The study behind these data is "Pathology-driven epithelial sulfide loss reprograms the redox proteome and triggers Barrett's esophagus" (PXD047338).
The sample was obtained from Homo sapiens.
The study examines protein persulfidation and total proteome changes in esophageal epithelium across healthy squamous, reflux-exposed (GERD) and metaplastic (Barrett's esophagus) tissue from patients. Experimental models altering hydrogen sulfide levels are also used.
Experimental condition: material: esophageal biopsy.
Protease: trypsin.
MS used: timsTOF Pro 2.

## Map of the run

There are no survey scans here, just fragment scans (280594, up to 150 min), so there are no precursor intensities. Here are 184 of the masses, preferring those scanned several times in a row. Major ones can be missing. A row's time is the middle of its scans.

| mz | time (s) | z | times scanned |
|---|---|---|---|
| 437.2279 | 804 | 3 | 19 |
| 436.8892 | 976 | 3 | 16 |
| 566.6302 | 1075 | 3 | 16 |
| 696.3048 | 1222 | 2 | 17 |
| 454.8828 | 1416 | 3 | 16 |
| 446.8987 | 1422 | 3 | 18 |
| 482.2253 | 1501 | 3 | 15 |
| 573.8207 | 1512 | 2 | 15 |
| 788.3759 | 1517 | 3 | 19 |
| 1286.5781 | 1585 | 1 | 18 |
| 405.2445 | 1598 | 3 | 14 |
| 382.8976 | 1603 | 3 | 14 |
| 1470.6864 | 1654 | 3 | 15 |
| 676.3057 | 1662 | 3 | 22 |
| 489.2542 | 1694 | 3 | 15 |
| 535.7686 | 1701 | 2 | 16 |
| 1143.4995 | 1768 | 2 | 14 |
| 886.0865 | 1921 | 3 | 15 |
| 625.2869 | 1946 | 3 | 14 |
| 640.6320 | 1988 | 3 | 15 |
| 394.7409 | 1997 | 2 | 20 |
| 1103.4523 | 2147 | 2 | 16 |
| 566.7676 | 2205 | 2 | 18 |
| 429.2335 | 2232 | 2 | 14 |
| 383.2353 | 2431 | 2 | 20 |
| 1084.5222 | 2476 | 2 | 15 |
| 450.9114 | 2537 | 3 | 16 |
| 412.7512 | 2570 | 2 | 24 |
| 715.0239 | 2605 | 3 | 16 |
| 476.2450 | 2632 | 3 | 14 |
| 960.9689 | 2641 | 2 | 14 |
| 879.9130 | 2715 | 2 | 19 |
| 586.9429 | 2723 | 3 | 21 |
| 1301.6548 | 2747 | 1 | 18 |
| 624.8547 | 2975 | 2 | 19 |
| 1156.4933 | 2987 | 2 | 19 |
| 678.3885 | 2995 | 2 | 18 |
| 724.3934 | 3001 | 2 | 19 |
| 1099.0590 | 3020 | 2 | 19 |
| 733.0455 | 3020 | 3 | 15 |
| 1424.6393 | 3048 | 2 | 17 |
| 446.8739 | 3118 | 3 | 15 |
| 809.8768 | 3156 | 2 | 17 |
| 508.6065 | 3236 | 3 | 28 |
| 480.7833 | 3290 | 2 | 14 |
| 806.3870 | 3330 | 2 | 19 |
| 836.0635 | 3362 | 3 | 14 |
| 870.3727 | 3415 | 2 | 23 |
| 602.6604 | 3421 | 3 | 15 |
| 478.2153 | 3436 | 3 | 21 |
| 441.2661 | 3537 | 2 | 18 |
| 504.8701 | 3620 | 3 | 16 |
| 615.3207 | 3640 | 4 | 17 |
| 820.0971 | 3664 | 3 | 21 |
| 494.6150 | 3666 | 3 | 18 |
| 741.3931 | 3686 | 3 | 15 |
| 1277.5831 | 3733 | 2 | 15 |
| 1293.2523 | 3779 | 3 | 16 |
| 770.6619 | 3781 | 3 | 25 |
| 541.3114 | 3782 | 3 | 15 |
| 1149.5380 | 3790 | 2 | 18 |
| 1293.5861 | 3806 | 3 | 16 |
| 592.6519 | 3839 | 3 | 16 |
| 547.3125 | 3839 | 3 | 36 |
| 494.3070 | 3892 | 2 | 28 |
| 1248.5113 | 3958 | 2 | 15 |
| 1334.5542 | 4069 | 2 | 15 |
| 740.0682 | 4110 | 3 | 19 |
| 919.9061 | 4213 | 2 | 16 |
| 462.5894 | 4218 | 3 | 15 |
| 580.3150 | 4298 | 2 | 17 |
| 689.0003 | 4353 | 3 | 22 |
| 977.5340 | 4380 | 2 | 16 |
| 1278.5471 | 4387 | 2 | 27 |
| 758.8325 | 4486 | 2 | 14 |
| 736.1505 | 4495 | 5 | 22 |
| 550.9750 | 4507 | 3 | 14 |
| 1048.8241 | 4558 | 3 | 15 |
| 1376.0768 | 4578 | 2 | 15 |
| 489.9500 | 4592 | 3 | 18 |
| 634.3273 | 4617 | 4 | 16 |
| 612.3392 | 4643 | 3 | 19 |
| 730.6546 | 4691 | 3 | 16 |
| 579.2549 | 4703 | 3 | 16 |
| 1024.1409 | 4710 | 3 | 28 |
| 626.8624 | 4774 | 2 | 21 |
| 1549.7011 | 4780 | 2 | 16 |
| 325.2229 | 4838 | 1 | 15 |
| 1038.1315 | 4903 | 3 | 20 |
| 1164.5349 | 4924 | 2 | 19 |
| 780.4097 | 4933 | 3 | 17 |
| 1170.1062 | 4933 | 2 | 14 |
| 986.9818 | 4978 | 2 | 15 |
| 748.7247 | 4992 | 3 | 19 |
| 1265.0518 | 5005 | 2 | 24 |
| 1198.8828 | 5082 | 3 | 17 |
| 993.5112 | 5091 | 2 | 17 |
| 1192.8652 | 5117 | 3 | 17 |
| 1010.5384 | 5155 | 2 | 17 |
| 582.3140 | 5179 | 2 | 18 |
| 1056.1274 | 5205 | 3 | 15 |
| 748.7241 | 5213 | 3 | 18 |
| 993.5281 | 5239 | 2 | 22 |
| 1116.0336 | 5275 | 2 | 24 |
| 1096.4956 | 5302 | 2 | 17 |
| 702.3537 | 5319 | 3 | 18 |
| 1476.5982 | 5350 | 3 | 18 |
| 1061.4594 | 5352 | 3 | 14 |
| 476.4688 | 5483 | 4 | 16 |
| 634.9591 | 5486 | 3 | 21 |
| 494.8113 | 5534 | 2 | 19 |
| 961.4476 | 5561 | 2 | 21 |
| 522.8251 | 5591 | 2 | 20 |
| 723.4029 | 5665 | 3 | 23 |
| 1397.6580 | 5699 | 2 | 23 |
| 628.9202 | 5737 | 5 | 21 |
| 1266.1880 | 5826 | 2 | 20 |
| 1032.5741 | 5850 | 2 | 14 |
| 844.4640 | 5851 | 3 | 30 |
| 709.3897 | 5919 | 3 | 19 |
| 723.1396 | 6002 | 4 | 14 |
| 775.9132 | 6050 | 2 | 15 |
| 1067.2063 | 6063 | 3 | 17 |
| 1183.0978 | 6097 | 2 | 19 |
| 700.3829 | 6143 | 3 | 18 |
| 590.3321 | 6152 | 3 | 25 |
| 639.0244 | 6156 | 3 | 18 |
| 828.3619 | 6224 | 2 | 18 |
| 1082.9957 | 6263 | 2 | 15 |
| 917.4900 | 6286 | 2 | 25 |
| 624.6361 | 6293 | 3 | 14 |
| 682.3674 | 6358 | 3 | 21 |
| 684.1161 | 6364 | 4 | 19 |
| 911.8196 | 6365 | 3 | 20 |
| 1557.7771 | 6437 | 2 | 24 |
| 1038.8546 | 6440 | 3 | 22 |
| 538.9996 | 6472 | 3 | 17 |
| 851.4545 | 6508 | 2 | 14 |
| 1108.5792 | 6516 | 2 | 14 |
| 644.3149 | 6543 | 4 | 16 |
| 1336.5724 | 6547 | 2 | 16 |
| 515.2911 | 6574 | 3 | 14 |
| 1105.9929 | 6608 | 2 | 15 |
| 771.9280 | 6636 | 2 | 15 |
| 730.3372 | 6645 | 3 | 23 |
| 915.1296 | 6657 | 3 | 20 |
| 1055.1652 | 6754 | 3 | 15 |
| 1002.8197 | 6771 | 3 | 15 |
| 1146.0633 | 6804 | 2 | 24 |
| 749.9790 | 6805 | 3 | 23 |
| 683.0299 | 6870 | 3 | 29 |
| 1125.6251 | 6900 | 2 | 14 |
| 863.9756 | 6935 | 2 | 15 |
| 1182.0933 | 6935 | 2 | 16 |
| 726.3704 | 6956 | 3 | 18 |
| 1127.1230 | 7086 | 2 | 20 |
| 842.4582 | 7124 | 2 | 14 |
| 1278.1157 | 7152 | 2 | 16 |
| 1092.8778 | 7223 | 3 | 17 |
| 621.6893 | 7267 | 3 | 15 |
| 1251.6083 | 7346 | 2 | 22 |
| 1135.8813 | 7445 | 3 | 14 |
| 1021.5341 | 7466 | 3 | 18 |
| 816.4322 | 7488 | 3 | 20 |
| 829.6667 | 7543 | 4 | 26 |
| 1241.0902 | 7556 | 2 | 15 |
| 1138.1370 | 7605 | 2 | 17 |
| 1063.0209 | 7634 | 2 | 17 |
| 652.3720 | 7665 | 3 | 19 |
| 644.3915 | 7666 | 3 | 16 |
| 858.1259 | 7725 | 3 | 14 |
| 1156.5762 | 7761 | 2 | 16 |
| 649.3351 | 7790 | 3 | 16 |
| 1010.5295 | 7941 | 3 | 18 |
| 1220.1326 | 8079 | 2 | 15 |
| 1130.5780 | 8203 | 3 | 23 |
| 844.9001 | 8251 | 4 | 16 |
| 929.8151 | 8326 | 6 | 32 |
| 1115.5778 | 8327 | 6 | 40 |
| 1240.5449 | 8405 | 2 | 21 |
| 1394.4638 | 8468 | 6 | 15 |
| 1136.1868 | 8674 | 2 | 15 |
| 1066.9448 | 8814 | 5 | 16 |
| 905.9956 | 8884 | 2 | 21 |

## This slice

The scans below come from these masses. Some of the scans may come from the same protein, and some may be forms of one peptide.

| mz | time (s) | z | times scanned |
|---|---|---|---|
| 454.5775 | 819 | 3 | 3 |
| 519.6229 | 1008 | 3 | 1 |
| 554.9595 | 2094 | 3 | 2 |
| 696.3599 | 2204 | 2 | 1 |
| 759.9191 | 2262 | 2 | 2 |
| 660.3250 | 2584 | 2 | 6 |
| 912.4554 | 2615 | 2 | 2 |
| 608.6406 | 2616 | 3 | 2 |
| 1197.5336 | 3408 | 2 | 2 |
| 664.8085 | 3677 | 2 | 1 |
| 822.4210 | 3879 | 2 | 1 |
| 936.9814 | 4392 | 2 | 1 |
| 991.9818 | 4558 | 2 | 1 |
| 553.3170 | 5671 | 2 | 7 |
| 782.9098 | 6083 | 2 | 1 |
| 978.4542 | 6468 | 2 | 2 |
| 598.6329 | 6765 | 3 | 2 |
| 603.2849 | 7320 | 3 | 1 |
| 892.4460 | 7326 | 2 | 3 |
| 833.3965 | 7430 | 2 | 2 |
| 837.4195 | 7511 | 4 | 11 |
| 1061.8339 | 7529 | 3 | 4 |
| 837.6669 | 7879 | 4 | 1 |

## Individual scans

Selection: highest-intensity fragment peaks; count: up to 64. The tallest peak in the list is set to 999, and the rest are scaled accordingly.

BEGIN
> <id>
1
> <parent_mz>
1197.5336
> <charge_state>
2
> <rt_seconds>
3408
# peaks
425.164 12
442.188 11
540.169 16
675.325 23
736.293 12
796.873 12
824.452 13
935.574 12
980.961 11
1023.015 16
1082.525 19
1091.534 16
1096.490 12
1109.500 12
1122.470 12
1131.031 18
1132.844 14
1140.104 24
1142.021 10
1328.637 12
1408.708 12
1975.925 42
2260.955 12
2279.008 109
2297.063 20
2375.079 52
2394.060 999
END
Annotated peaks:
ion	m/z
b5	540.169
b7	736.293
b20	1975.925
b22++	1096.490
b23	2279.008
b5-H3PO4	442.188
parent	2394.060
Assignment: VGDST(ph)PVSEKPVSAAVDANASESP
Chance of being right: 40%
Alternatives: VGDS(ph)TPVSEKPVSAAVDANASESP (15%); anything else (45%)
Source protein: Golgi reassembly-stacking protein 2 (GORASP2, Q9H8Y8), if the peptide is right

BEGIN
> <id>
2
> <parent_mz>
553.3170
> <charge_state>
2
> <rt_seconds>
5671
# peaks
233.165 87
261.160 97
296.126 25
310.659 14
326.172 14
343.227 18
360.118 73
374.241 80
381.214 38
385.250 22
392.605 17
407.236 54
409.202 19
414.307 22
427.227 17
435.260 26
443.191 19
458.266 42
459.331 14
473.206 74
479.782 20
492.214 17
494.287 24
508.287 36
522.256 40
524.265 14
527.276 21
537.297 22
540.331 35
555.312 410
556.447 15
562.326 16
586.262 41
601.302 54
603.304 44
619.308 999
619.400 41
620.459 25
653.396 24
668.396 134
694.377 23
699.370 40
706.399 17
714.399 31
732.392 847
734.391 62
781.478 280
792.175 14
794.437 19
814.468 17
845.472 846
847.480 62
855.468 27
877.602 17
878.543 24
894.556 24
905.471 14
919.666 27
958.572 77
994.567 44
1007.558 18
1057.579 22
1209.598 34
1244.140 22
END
Annotated peaks: -
Assignment: unidentified

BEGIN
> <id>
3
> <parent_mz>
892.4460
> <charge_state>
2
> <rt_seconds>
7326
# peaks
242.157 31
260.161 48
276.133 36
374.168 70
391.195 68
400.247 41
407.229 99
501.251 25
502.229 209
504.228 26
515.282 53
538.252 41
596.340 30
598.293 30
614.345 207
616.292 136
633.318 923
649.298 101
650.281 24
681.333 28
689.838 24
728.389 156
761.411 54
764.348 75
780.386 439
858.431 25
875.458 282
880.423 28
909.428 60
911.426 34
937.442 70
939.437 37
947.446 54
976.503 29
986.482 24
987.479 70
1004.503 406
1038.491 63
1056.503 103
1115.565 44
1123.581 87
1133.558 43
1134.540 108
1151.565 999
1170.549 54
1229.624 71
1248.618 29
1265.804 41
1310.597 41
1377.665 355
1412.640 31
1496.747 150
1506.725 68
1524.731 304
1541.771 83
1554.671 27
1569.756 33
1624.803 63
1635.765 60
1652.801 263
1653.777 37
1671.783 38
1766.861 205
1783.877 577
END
Annotated peaks:
ion	m/z
y2	260.161
y3	407.229
y5	633.318
y6	780.386
y7	909.428
y8	1056.503
y9	1170.549
y13	1569.756
b5	515.282
b6	614.345
b7	728.389
b8	875.458
b9	1004.503
b10	1151.565
b11	1248.618
b12	1377.665
b13	1524.731
b14	1652.801
y5-NH3	616.292
y8-H2O	1038.491
y14-NH3	1653.777
b6-H2O	596.340
b8-NH3	858.431
b9-H2O	986.482
b9-NH3	987.479
b10-H2O	1133.558
b10-NH3	1134.540
b13-H2O	1506.725
b14-NH3	1635.765
a9	976.503
a10	1123.581
a13	1496.747
a14	1624.803
parent	1783.877
internal FQ	276.133
internal EFP	374.168
internal PEFQ	502.229
Assignment: LTGKDVNFEFPEFQL
Chance of being right: 99%
Source protein: Small ribosomal subunit protein eS7 (RPS7, P62081)

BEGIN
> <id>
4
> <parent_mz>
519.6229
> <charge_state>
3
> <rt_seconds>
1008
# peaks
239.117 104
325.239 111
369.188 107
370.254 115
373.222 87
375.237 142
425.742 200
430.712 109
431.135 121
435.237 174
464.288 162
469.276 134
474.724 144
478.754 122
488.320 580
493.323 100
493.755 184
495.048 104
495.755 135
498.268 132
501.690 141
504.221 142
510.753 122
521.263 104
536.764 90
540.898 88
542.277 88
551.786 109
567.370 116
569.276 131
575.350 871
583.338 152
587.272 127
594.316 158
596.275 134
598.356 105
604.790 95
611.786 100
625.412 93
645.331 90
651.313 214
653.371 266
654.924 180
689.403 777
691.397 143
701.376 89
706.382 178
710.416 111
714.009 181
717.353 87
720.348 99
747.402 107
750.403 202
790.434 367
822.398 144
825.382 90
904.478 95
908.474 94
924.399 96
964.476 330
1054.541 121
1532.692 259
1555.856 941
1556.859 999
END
Annotated peaks:
ion	m/z
y3	375.237
y4	488.320
y5	575.350
y6	689.403
y7	790.434
y9	904.478
y13+++	435.237
b6	653.371
y12-NH3++	594.316
b8-NH3	750.403
a3	325.239
Assignment: RPVKDGGGTNSITVR
Chance of being right: 90%
Source protein: Multidrug resistance-associated protein 1 (ABCC1, P33527)

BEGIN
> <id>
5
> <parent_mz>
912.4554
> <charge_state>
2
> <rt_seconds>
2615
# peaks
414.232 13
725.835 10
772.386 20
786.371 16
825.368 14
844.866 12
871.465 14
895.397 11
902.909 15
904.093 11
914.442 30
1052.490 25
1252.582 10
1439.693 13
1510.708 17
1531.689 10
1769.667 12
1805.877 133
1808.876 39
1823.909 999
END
Annotated peaks:
ion	m/z
y6	825.368
y8	1052.490
y10	1252.582
parent	1823.909
Assignment: KVSASVAEVQEQYTER
Chance of being right: 60%
Alternatives: anything else (40%)
Source protein: Inverted formin-2 (INF2, Q27J81), if the peptide is right

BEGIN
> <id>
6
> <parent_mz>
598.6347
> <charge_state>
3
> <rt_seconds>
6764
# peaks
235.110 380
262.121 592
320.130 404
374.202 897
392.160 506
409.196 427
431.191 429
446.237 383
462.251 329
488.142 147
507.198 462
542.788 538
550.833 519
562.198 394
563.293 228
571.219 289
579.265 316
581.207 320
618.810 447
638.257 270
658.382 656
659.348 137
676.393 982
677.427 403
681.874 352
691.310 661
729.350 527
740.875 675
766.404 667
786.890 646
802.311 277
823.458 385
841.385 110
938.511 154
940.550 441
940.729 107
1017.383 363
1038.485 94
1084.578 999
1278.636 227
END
Annotated peaks:
ion	m/z
y7	676.393
y8	823.458
y10	1084.578
y10++	542.788
y14++	766.404
b3	320.130
y7-H2O	658.382
a2	235.110
Assignment: DFGNYLFNFASAATKK
Chance of being right: 90%
Source protein: Synapse-associated protein 1 (SYAP1, Q96A49)

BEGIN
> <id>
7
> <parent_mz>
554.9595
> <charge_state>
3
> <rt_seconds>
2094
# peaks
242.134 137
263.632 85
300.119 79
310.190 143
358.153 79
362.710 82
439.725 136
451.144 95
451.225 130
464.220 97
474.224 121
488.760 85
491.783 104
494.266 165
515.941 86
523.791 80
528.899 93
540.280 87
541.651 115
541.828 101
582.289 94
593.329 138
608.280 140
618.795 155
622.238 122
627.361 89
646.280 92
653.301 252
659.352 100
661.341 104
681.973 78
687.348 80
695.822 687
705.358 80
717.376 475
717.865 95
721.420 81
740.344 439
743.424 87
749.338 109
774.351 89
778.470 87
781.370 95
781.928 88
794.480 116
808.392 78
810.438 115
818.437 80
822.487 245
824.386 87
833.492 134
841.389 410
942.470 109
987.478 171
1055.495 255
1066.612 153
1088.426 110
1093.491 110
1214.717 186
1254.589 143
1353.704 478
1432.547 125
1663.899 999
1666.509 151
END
Annotated peaks:
ion	m/z
y5	653.301
y6	740.344
y7	841.389
y9	1055.495
y12++	717.376
b7	822.487
b12	1353.704
Assignment: TKHKLDVTSVEDYK
Chance of being right: 90%
Source protein: T-complex protein 1 subunit epsilon (CCT5, P48643)

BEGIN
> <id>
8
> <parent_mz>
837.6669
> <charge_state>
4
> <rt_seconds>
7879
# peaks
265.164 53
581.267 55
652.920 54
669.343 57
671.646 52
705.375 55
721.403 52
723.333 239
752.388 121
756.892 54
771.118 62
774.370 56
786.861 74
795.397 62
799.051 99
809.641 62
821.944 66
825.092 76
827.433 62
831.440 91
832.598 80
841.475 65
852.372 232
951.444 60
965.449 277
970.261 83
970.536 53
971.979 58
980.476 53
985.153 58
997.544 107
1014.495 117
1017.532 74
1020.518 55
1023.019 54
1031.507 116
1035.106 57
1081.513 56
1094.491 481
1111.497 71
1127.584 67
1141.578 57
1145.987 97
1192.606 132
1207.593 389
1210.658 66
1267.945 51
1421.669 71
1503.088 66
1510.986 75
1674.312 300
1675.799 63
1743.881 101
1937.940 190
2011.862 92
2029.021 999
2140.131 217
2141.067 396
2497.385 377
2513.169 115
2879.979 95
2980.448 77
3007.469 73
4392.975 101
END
Annotated peaks:
ion	m/z
y6	723.333
y7	852.372
y8	965.449
y9	1094.491
y10	1207.593
y27	3007.469
b19++	1014.495
b20	2141.067
b21++	1127.584
y14-NH3++	795.397
b12-H2O++	669.343
Assignment: IVKPN(deam)GEKPDEFESGISQALLELEM(ox)NSDLK
Chance of being right: 50%
Alternatives: IVKPNGEKPDEFESGISQ(deam)ALLELEM(ox)NSDLK (5%); anything else (45%)
Source protein: Small ribosomal subunit protein eS7 (RPS7, P62081), if the peptide is right

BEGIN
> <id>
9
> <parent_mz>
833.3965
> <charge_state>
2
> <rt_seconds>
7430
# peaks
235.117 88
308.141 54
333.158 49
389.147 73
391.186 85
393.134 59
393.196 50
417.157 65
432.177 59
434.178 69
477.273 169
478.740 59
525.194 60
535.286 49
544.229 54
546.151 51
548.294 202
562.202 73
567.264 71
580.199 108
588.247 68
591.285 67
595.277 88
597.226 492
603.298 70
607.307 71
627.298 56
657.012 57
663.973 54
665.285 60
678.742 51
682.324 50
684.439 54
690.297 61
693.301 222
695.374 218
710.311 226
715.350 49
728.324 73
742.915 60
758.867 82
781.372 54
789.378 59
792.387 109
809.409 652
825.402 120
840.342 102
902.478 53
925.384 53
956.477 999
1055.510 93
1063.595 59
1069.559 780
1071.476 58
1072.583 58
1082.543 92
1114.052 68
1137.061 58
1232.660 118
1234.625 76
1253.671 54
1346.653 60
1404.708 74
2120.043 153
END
Against scan 6, this peptide measures about 128.10 Da lighter. Moved by the same mass, divided by the ion's charge: scan 6's y7 to 548.294 (y6 here), y10 to 956.477 (y9 here), y10++ to 478.740 (y9++ here).
Annotated peaks:
ion	m/z
y5	477.273
y6	548.294
y7	695.374
y8	809.409
y9	956.477
y9++	478.740
y10	1069.559
y10++	535.286
y12	1346.653
b5	597.226
b6	710.311
y8-NH3	792.387
b5-NH3	580.199
b6-NH3	693.301
b7-NH3	840.342
Assignment: DFGNYLFNFASAATK
Chance of being right: 99%
Source protein: Synapse-associated protein 1 (SYAP1, Q96A49)

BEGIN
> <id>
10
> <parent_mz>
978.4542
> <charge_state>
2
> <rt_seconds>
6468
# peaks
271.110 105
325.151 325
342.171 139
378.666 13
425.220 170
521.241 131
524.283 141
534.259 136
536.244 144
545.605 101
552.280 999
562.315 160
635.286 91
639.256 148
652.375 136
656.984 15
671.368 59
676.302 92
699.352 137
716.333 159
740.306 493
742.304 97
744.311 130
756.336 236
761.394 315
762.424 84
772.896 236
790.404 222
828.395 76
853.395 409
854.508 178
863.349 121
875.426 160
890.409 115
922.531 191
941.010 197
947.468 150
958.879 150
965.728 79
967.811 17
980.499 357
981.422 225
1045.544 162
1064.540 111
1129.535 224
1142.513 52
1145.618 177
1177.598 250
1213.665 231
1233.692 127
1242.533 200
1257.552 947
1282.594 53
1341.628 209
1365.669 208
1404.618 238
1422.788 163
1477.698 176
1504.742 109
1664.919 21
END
Annotated peaks:
ion	m/z
y5	639.256
y6	740.306
y7	853.395
y10	1257.552
y11	1404.618
b3	325.151
b5	552.280
b6	699.352
b7	828.395
b5-H2O	534.259
a5	524.283
Assignment: (pyro)-QNVQVFEFQLTSEEM(ox)K
Chance of being right: 90%
Source protein: Aldo-keto reductase family 1 member C1 (AKR1C1, Q04828) (or a close relative)

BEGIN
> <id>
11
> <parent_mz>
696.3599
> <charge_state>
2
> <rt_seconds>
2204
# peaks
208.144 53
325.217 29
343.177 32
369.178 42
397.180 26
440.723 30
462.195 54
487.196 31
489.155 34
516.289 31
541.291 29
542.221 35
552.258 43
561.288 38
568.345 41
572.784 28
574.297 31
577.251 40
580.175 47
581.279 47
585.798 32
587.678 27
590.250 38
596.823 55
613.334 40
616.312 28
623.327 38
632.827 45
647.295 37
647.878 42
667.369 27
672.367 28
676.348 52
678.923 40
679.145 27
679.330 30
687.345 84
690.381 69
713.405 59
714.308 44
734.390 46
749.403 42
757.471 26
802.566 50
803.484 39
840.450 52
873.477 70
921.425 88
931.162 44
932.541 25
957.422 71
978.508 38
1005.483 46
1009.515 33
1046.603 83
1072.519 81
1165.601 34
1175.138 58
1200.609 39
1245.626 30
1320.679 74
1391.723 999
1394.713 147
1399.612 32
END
Annotated peaks:
ion	m/z
y5	561.288
y10++	596.823
y12	1320.679
b5	462.195
b6	590.250
b11++	572.784
b12	1245.626
b12++	623.327
y6-NH3	672.367
parent-H2O++	687.345
parent	1391.723
Assignment: AGAFDQLKQNATK
Chance of being right: 60%
Alternatives: anything else (40%)
Source protein: Signal recognition particle subunit SRP54 (SRP54, P61011), if the peptide is right

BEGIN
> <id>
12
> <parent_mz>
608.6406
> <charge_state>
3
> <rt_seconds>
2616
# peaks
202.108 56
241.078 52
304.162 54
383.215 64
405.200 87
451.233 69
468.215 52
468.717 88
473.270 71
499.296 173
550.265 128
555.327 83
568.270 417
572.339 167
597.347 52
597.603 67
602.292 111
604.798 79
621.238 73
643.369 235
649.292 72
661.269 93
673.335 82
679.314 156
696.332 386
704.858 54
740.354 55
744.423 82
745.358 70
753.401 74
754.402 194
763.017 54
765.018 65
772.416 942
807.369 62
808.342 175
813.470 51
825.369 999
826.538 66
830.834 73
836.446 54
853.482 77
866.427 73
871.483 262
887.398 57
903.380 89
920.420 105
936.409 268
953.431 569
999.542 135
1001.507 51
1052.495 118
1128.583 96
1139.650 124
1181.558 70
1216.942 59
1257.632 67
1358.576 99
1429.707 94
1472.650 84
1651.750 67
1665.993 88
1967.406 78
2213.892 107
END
Annotated peaks:
ion	m/z
y2	304.162
y4	568.270
y5	696.332
y6	825.369
y7	953.431
y8	1052.495
b5	473.270
b6	572.339
b7	643.369
b8	772.416
b9	871.483
b10	999.542
b11	1128.583
y4-H2O	550.265
y6-NH3	808.342
y7-NH3	936.409
y7-H2O++	468.215
b8-H2O	754.402
b9-H2O	853.482
a8	744.423
Assignment: KVSASVAEVQEQYTER
Chance of being right: 99%
Source protein: Inverted formin-2 (INF2, Q27J81)

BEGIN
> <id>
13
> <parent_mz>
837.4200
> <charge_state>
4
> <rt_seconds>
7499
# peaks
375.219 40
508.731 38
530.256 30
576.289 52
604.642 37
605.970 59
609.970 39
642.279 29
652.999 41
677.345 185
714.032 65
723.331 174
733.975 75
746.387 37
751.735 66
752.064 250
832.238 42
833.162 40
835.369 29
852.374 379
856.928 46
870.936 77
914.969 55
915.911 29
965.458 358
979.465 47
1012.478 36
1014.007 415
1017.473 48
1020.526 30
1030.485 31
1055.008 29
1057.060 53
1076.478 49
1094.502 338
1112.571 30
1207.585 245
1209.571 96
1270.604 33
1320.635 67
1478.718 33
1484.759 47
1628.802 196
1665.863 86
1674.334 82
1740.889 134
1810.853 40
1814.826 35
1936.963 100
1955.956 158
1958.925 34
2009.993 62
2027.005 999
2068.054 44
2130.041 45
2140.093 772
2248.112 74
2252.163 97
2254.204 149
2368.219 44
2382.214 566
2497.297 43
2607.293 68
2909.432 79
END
Annotated peaks:
ion	m/z
y3	375.219
y5	576.289
y6	723.331
y7	852.374
y8	965.458
y9	1094.502
y10	1207.585
b16	1740.889
b16++	870.936
b17+++	609.970
b18	1955.956
b19	2027.005
b19++	1014.007
b20	2140.093
b20+++	714.032
b21+++	751.735
b22	2382.214
y9-H2O	1076.478
b19-NH3	2009.993
b24-NH3	2607.293
parent-NH3++++	833.162
Assignment: IVKPNGEKPDEFESGISQALLELEM(ox)NSDLK
Chance of being right: 90%
Source protein: Small ribosomal subunit protein eS7 (RPS7, P62081)

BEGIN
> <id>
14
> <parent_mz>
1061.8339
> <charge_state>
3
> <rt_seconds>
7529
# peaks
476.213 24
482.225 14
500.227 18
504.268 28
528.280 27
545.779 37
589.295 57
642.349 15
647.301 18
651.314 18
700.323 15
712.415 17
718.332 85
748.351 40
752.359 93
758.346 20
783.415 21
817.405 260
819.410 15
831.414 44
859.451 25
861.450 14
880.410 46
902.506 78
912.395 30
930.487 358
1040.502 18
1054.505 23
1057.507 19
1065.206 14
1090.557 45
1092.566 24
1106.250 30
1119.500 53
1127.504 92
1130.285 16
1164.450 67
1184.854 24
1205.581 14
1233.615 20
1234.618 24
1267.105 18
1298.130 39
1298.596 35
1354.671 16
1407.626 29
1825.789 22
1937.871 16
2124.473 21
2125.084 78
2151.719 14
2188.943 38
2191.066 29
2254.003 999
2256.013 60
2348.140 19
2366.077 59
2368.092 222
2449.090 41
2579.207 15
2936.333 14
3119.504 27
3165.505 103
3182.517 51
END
Annotated peaks:
ion	m/z
y4	504.268
y5	651.314
y6	752.359
y7	880.410
y9	1090.557
y9++	545.779
y20	2254.003
y20++	1127.504
b5	476.213
b6	589.295
b7	718.332
b8	817.405
b9	930.487
y12-NH3	1407.626
y16-H2O++	912.395
y17-NH3	1937.871
b7-H2O	700.323
parent-CH4SO+++	1040.502
Assignment: AFADALEVIPMALSENSGM(diox)NPIQTM(ox)TEVR
Chance of being right: 35%
Alternatives: anything else (65%)
Source protein: T-complex protein 1 subunit epsilon (CCT5, P48643), if the peptide is right

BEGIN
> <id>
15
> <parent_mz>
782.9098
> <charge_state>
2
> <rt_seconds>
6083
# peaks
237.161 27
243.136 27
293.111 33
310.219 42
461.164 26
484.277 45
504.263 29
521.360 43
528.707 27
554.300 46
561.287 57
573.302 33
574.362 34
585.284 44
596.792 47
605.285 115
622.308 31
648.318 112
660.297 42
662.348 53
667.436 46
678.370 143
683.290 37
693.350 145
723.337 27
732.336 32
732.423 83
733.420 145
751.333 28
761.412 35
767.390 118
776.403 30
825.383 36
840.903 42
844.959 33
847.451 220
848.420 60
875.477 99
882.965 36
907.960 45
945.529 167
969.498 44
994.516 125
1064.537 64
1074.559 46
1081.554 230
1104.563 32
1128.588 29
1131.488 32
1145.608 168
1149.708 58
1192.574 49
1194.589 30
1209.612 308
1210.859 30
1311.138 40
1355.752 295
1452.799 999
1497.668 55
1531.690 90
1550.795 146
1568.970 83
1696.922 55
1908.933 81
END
Annotated peaks:
ion	m/z
y5	574.362
y7	732.423
y8	847.451
y9	994.516
y10	1081.554
y11	1209.612
b2	243.136
b4	484.277
b10	1104.563
y10-NH3	1064.537
y11-NH3	1192.574
y11-NH3++	596.792
Assignment: ELLQSFDSALQSVK
Chance of being right: 99%
Source protein: E3 SUMO-protein ligase RanBP2 (RANBP2, P49792)

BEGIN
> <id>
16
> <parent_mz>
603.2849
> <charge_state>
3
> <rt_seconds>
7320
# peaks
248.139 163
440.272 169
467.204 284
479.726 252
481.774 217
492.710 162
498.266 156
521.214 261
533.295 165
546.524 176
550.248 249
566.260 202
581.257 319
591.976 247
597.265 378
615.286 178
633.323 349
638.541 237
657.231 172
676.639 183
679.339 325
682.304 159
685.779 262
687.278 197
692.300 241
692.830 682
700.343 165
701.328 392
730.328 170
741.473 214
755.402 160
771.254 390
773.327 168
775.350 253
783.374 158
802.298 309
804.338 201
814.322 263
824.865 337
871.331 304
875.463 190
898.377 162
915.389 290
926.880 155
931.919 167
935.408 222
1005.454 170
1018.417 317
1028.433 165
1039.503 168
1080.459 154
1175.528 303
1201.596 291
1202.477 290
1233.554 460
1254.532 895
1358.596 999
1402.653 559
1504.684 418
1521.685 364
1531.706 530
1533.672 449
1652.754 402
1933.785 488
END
Annotated peaks:
ion	m/z
y5	633.323
y8	1080.459
b8	875.463
b10	1175.528
y7-H2O	915.389
Assignment: LTGKDVNFEFPEFQL with an aluminium ion in place of three protons (+23.958 Da); the site is not settled
Chance of being right: 40%
Alternatives: anything else (60%)
Source protein: Small ribosomal subunit protein eS7 (RPS7, P62081), if the peptide is right

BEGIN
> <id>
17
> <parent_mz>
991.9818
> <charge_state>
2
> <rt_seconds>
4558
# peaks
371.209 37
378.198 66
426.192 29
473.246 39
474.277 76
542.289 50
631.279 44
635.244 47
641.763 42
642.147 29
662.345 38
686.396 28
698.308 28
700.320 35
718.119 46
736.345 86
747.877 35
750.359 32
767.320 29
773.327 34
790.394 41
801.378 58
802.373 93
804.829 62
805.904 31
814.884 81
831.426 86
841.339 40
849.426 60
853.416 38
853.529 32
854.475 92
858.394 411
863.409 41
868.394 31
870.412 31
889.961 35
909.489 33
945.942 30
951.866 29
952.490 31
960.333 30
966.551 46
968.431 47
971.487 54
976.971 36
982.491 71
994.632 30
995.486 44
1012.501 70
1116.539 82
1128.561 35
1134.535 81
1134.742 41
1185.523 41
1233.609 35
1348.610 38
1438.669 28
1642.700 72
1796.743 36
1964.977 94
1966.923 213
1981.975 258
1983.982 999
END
Annotated peaks:
ion	m/z
y7	801.378
y8	858.394
y9	971.487
y10	1134.535
y11	1233.609
b3	378.198
b7	750.359
b8	849.426
b9	1012.501
y10-H2O	1116.539
b8-H2O	831.426
Assignment: IYTISGDVYIGPDDAQQK
Chance of being right: 90%
Source protein: Pirin (PIR, O00625)

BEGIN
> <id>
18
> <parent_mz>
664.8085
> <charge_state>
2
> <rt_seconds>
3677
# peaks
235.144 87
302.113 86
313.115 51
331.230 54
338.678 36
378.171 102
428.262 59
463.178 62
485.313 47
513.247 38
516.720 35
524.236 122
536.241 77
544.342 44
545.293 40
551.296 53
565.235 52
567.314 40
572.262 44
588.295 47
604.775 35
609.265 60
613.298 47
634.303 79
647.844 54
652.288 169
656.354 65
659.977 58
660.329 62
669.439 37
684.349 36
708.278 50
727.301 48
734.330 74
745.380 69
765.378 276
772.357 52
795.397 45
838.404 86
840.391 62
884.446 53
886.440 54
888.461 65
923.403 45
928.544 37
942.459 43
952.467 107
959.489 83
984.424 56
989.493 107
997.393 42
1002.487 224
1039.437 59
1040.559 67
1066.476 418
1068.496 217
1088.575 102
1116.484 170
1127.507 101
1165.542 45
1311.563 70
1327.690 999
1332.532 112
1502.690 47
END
Annotated peaks:
ion	m/z
y4	524.236
y5	652.288
y6	765.378
y8	1066.476
y9	1165.542
b3	378.171
y5-CH4SO	588.295
y8-CH4SO	1002.487
a2	235.144
Assignment: YVDWIQETM(ox)K
Chance of being right: 99%
Source protein: Kallikrein-11 (KLK11, Q9UBX7)

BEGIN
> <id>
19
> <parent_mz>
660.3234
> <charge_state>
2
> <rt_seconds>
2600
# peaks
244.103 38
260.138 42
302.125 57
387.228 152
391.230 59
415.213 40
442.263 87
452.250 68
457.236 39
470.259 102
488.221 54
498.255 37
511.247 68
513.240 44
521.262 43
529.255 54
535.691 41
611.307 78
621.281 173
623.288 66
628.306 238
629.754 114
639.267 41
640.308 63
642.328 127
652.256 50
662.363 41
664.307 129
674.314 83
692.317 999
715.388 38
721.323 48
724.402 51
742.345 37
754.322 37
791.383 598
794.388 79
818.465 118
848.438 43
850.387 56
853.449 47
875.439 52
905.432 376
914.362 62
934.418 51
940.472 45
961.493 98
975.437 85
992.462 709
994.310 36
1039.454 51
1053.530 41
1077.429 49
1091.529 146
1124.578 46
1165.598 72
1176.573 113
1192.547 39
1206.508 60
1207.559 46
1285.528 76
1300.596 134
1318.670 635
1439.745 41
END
Annotated peaks:
ion	m/z
y5	621.281
y6	692.317
y7	791.383
y8	905.432
y9	992.462
y10	1091.529
b4	415.213
b5	529.255
y6-H2O	674.314
y9-NH3	975.437
y9-NH3++	488.221
b5-H2O	511.247
b6-NH3	611.307
Assignment: LDVSNVATDTER
Chance of being right: 99%
Source protein: Lipopolysaccharide-responsive and beige-like anchor protein (LRBA, P50851)

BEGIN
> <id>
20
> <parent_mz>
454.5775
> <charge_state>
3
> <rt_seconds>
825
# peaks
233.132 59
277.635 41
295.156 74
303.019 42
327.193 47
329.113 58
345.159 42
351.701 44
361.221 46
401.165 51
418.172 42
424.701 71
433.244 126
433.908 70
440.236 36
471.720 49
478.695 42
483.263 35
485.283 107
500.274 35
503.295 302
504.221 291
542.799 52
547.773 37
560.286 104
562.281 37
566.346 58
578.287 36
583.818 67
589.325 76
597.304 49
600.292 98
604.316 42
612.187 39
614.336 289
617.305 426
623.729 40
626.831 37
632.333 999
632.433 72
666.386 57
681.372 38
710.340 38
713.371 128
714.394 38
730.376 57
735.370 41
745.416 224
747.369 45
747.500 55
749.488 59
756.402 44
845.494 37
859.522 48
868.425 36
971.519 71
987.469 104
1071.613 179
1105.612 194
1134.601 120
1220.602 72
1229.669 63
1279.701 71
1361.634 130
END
Annotated peaks:
ion	m/z
y4	503.295
y5	632.333
y6	745.416
b5	504.221
b6	617.305
y4-H2O	485.283
y10-H2O	1229.669
b7-CH4SO	666.386
parent-CH4SO+++	433.244
Assignment: GGNKM(ox)IIEEAKR
Chance of being right: 90%
Source protein: T-complex protein 1 subunit epsilon (CCT5, P48643)

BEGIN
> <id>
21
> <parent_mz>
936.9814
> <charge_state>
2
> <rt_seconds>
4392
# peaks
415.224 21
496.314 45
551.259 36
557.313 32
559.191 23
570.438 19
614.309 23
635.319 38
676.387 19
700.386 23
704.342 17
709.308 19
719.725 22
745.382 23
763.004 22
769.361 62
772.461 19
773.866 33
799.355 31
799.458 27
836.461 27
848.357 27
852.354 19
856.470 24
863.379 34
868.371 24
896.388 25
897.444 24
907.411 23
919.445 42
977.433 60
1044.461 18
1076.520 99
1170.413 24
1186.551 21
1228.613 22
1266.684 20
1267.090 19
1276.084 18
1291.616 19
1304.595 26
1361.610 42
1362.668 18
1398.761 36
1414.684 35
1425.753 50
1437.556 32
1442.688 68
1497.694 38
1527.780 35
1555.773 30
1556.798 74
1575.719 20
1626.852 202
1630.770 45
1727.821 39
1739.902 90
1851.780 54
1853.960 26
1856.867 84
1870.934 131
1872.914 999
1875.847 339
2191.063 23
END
Annotated peaks:
ion	m/z
b5	614.309
b10	1228.613
b12	1442.688
b13	1555.773
b14	1626.852
b15	1739.902
a13	1527.780
Assignment: SRIEQKEELDDVIALD
Chance of being right: 90%
Source protein: SUMO-activating enzyme subunit 2 (UBA2, Q9UBT2)

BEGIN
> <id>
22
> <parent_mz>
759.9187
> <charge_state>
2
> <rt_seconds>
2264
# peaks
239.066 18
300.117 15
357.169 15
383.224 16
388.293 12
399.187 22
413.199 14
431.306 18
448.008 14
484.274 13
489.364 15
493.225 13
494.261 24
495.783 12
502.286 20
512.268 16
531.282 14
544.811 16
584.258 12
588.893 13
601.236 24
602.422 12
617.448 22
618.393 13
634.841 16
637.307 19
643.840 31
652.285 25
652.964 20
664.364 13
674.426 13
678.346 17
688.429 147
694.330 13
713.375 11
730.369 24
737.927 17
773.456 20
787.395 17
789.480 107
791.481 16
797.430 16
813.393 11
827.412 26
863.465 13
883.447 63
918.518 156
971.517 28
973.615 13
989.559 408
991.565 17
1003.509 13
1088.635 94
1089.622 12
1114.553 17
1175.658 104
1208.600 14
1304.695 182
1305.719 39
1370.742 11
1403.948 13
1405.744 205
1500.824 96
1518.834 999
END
Annotated peaks:
ion	m/z
y3	388.293
y6	688.429
y7	789.480
y8	918.518
y9	989.559
y10	1088.635
y10++	544.811
y11	1175.658
y12	1304.695
y13	1405.744
b7	730.369
y12-H2O++	643.840
b4-H2O	413.199
b5-H2O	512.268
b8-H2O	813.393
b13-NH3++	678.346
parent	1518.834
Assignment: ITESVAETAQTIKK
Chance of being right: 99%
Source protein: Synapse-associated protein 1 (SYAP1, Q96A49)

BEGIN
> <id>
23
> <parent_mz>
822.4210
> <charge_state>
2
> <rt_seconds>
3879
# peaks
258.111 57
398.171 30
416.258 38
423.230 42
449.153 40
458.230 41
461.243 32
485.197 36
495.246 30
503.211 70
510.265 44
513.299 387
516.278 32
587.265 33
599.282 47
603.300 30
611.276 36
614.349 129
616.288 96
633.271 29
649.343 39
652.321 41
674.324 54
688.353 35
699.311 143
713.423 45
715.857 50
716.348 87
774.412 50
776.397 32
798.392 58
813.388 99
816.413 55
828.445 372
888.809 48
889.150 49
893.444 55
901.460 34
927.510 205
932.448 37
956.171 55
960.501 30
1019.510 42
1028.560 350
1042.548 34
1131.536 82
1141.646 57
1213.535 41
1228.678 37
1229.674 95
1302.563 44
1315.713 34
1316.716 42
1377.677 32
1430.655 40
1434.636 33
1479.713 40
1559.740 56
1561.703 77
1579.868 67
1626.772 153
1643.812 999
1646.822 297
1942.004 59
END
Annotated peaks:
ion	m/z
y4	416.258
y5	513.299
y6	614.349
y7	713.423
y8	828.445
y9	927.510
y10	1028.560
y11	1141.646
y12	1228.678
y13	1315.713
b3	258.111
b6	503.211
b7	616.288
b9	816.413
b12	1131.536
y13-H2O++	649.343
b5-H2O	398.171
b6-H2O	485.197
b9-H2O	798.392
b16-H2O	1479.713
y13 isotope	1316.716
Assignment: ADAASSLTVDVTPPTAK
Chance of being right: 99%
Source protein: Golgi reassembly-stacking protein 2 (GORASP2, Q9H8Y8)

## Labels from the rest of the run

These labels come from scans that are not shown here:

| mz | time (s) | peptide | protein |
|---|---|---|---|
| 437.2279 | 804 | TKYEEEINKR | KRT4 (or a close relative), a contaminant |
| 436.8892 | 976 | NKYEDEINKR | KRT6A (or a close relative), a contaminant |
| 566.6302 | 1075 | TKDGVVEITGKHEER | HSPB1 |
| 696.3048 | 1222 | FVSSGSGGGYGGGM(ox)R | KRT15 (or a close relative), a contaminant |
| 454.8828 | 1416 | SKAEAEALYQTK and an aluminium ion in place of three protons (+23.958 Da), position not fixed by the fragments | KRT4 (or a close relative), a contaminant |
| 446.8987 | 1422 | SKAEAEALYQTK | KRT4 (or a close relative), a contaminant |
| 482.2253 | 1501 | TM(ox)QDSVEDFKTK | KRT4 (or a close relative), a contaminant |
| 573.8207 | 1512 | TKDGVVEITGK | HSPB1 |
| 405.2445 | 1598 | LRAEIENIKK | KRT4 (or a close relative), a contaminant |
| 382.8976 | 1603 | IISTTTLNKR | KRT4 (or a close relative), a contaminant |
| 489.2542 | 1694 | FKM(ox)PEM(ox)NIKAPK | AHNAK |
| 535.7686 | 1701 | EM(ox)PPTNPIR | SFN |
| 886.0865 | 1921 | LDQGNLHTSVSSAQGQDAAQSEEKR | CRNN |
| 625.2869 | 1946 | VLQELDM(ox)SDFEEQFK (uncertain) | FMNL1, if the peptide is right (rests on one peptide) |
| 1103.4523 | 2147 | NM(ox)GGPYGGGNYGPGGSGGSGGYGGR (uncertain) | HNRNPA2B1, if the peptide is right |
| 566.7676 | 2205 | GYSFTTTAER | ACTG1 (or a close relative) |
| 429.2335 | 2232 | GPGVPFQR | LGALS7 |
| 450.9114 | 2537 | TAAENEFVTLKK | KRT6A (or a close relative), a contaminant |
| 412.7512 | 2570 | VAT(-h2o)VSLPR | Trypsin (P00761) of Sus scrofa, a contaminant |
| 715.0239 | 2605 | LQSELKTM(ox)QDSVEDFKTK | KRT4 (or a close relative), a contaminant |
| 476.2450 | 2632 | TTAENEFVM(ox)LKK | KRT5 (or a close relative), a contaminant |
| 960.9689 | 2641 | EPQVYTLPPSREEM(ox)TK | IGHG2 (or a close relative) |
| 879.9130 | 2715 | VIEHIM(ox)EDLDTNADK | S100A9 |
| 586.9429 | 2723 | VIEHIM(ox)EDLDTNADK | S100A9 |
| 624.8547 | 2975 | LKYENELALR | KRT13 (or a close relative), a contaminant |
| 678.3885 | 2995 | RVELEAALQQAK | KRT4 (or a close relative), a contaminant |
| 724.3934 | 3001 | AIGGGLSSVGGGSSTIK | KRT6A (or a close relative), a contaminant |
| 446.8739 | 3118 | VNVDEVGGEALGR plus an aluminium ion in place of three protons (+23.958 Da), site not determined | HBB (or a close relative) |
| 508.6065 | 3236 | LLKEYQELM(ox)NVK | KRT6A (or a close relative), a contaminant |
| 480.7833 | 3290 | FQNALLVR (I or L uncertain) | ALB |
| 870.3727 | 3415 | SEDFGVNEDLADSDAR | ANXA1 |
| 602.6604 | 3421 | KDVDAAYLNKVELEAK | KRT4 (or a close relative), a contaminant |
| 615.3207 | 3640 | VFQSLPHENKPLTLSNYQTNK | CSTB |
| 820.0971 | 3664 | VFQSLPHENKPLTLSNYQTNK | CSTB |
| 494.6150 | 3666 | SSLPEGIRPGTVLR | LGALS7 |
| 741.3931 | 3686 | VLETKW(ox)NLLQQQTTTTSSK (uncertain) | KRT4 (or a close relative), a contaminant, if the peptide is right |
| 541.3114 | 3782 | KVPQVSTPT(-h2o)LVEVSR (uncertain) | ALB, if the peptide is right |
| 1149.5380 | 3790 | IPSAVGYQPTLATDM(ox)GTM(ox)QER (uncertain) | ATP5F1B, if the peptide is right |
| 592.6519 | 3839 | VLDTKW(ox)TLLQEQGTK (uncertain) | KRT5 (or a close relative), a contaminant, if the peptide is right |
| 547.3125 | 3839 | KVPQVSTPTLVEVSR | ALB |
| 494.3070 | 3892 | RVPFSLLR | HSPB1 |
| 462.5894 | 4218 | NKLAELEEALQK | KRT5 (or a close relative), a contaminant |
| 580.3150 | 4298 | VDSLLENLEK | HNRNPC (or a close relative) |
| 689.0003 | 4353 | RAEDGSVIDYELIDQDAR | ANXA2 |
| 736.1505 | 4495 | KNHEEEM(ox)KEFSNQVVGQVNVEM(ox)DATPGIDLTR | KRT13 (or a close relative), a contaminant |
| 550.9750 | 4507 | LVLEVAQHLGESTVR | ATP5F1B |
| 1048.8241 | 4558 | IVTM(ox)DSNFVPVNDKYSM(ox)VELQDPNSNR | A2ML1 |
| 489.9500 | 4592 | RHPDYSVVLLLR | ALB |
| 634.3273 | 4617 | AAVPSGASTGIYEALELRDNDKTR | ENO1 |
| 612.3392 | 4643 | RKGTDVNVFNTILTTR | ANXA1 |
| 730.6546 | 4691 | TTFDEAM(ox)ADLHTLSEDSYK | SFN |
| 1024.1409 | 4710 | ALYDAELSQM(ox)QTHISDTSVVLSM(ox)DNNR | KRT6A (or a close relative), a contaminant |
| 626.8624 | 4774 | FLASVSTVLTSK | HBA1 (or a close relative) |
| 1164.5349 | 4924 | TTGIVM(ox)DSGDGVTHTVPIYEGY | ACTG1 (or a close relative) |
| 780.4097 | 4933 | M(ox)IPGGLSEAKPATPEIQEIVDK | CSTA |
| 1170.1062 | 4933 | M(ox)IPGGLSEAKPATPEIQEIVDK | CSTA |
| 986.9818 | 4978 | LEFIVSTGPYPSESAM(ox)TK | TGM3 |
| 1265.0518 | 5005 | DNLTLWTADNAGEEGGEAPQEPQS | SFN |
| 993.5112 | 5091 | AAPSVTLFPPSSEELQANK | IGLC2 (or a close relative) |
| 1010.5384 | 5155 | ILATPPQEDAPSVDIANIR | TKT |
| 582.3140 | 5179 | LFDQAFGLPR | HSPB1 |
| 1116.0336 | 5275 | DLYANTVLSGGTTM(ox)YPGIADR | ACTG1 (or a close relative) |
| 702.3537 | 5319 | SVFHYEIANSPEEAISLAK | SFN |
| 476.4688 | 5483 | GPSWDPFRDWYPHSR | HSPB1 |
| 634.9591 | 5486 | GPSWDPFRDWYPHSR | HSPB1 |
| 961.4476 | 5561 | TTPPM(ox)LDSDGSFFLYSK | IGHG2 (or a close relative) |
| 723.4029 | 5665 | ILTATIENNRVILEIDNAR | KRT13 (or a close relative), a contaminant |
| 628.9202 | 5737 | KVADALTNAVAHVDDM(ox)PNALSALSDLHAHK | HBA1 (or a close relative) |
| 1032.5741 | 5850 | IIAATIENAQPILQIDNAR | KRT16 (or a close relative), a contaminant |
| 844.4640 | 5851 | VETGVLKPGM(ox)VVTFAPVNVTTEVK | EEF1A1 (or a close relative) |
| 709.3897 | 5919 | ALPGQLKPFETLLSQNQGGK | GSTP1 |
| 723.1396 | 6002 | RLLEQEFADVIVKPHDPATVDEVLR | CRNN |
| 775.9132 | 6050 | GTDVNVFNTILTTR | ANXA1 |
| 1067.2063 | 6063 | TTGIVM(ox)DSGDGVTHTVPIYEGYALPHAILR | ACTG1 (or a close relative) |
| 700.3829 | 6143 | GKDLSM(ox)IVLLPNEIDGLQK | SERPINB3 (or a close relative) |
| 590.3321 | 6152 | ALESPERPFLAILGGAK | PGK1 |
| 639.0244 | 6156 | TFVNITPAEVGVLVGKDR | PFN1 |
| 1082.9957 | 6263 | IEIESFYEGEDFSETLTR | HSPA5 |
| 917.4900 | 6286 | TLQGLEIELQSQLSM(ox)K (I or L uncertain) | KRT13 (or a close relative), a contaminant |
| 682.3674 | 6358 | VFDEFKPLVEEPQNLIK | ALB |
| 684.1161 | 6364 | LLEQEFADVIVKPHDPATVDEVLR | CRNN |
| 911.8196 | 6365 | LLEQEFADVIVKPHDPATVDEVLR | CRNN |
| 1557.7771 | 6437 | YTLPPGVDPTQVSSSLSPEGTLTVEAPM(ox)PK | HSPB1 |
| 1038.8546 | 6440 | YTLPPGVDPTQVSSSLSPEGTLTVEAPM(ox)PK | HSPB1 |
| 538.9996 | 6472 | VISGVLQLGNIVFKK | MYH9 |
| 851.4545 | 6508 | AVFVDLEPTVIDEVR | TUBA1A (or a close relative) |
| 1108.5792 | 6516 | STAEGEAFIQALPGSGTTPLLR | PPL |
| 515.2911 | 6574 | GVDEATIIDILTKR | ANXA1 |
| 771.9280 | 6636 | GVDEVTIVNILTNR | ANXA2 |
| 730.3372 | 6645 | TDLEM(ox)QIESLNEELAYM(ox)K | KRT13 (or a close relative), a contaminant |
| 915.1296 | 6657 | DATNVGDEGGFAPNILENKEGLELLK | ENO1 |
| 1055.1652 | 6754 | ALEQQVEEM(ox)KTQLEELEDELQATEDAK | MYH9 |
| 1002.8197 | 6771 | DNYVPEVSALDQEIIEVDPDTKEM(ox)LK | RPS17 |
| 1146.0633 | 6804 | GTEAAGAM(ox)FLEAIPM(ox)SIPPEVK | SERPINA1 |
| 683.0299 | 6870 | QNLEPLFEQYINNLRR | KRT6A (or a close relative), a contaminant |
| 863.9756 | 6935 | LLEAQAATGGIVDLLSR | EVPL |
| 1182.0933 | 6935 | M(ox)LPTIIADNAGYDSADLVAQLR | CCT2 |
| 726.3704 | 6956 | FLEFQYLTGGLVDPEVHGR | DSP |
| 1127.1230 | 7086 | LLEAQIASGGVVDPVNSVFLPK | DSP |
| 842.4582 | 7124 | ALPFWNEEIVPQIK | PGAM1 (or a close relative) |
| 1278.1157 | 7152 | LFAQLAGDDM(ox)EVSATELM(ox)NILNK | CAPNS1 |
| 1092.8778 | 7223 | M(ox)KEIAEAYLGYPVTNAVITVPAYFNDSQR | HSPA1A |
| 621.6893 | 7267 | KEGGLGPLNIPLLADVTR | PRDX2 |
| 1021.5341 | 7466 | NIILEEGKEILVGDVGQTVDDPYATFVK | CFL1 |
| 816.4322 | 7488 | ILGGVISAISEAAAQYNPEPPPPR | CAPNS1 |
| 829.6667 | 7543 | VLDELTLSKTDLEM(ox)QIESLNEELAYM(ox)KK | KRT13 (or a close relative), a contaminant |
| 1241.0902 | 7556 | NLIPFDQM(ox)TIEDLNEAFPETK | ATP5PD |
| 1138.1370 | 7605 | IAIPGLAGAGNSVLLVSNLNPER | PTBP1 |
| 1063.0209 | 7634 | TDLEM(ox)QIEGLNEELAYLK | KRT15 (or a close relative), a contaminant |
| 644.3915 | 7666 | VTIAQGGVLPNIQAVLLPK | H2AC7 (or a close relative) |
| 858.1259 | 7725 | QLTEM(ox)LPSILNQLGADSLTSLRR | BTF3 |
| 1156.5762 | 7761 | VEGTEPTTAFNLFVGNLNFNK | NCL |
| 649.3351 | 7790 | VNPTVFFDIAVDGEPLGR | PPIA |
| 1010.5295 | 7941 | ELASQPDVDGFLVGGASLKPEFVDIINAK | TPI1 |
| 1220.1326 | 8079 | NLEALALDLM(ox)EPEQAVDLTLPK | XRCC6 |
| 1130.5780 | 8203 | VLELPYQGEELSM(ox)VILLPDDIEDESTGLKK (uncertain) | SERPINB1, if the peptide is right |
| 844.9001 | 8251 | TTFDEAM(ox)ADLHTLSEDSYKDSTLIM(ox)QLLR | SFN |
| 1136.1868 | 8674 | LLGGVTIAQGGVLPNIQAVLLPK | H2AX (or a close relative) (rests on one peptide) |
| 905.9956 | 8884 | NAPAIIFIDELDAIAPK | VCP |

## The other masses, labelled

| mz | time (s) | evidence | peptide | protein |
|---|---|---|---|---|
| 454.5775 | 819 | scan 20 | GGNKM(ox)IIEEAKR | CCT5 |
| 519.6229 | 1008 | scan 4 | RPVKDGGGTNSITVR | ABCC1 |
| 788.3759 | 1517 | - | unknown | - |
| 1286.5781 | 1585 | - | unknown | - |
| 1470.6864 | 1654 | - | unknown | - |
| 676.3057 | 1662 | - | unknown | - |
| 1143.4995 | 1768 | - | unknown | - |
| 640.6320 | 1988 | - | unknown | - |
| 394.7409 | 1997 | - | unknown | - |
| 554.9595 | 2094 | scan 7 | TKHKLDVTSVEDYK | CCT5 |
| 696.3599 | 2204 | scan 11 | AGAFDQLKQNATK (uncertain) | SRP54, if the peptide is right |
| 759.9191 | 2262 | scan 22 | ITESVAETAQTIKK | SYAP1 |
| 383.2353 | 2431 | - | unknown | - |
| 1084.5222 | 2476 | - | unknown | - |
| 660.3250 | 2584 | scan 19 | LDVSNVATDTER | LRBA |
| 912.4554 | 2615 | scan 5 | KVSASVAEVQEQYTER (uncertain) | INF2, if the peptide is right |
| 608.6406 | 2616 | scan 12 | KVSASVAEVQEQYTER | INF2 |
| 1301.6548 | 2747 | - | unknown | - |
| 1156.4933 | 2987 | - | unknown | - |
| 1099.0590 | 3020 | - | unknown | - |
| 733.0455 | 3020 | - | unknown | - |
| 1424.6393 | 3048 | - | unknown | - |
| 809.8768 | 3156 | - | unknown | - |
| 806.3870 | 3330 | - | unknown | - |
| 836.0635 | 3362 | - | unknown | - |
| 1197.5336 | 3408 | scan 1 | VGDST(ph)PVSEKPVSAAVDANASESP (only a guess) | GORASP2, if the peptide is right |
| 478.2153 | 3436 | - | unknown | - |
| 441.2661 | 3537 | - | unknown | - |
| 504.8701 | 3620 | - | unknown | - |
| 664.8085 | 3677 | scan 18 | YVDWIQETM(ox)K | KLK11 |
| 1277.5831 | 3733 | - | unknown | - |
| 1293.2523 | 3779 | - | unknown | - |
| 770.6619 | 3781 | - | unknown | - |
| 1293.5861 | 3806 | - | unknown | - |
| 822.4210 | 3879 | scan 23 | ADAASSLTVDVTPPTAK | GORASP2 |
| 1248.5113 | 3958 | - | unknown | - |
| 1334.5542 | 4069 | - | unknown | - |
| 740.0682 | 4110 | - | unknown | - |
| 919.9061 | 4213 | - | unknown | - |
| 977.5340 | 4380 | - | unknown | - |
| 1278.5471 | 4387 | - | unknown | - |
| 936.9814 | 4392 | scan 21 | SRIEQKEELDDVIALD | UBA2 |
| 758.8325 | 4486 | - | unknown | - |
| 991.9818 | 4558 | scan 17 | IYTISGDVYIGPDDAQQK | PIR |
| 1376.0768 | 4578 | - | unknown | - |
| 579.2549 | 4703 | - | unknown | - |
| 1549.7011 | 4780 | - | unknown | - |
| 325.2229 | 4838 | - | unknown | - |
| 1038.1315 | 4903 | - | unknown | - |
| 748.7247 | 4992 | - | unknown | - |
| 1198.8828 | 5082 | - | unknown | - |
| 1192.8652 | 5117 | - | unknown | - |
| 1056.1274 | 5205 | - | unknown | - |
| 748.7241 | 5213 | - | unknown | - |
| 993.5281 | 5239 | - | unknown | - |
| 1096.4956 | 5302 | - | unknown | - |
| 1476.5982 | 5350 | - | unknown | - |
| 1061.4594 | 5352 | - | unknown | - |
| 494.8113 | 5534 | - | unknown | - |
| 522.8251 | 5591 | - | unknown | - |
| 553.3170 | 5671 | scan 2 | unknown | - |
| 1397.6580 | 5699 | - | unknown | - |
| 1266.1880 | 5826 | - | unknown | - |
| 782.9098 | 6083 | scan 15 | ELLQSFDSALQSVK | RANBP2 |
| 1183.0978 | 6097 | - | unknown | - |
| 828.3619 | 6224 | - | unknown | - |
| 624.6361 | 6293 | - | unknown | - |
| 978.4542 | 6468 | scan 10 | (pyro)-QNVQVFEFQLTSEEM(ox)K | AKR1C1 (or a close relative) |
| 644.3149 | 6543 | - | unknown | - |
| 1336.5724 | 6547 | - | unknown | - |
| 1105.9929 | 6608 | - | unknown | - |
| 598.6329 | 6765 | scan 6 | DFGNYLFNFASAATKK | SYAP1 |
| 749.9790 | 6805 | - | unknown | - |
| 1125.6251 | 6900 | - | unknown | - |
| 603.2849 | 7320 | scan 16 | LTGKDVNFEFPEFQL and an aluminium ion in place of three protons (+23.958 Da), position not fixed by the fragments (only a guess) | RPS7, if the peptide is right |
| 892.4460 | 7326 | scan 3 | LTGKDVNFEFPEFQL | RPS7 |
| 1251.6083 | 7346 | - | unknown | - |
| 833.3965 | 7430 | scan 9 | DFGNYLFNFASAATK | SYAP1 |
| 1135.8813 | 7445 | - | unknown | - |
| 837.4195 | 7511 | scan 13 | IVKPNGEKPDEFESGISQALLELEM(ox)NSDLK | RPS7 |
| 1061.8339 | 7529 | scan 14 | AFADALEVIPMALSENSGM(diox)NPIQTM(ox)TEVR (only a guess) | CCT5, if the peptide is right |
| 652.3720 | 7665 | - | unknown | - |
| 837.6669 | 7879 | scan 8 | IVKPN(deam)GEKPDEFESGISQALLELEM(ox)NSDLK (uncertain) | RPS7, if the peptide is right |
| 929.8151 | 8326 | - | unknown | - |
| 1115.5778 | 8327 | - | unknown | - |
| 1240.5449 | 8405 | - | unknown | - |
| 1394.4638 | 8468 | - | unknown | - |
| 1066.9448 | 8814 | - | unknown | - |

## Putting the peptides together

- Scans 3 and 13: 2 peptides of Small ribosomal subunit protein eS7 (RPS7, P62081). These scans cover residues 8-37 and 180-194 of its 194 residues. Scans 8 and 16 may belong here too.
- Scans 6, 9 and 22: 3 peptides of Synapse-associated protein 1 (SYAP1, Q96A49). These scans cover residues 56-85 of its 352 residues.
- Scans 7 and 20: 2 peptides of T-complex protein 1 subunit epsilon (CCT5, P48643). These scans cover residues 262-275 and 389-400 of its 541 residues. Scan 14 may belong here too.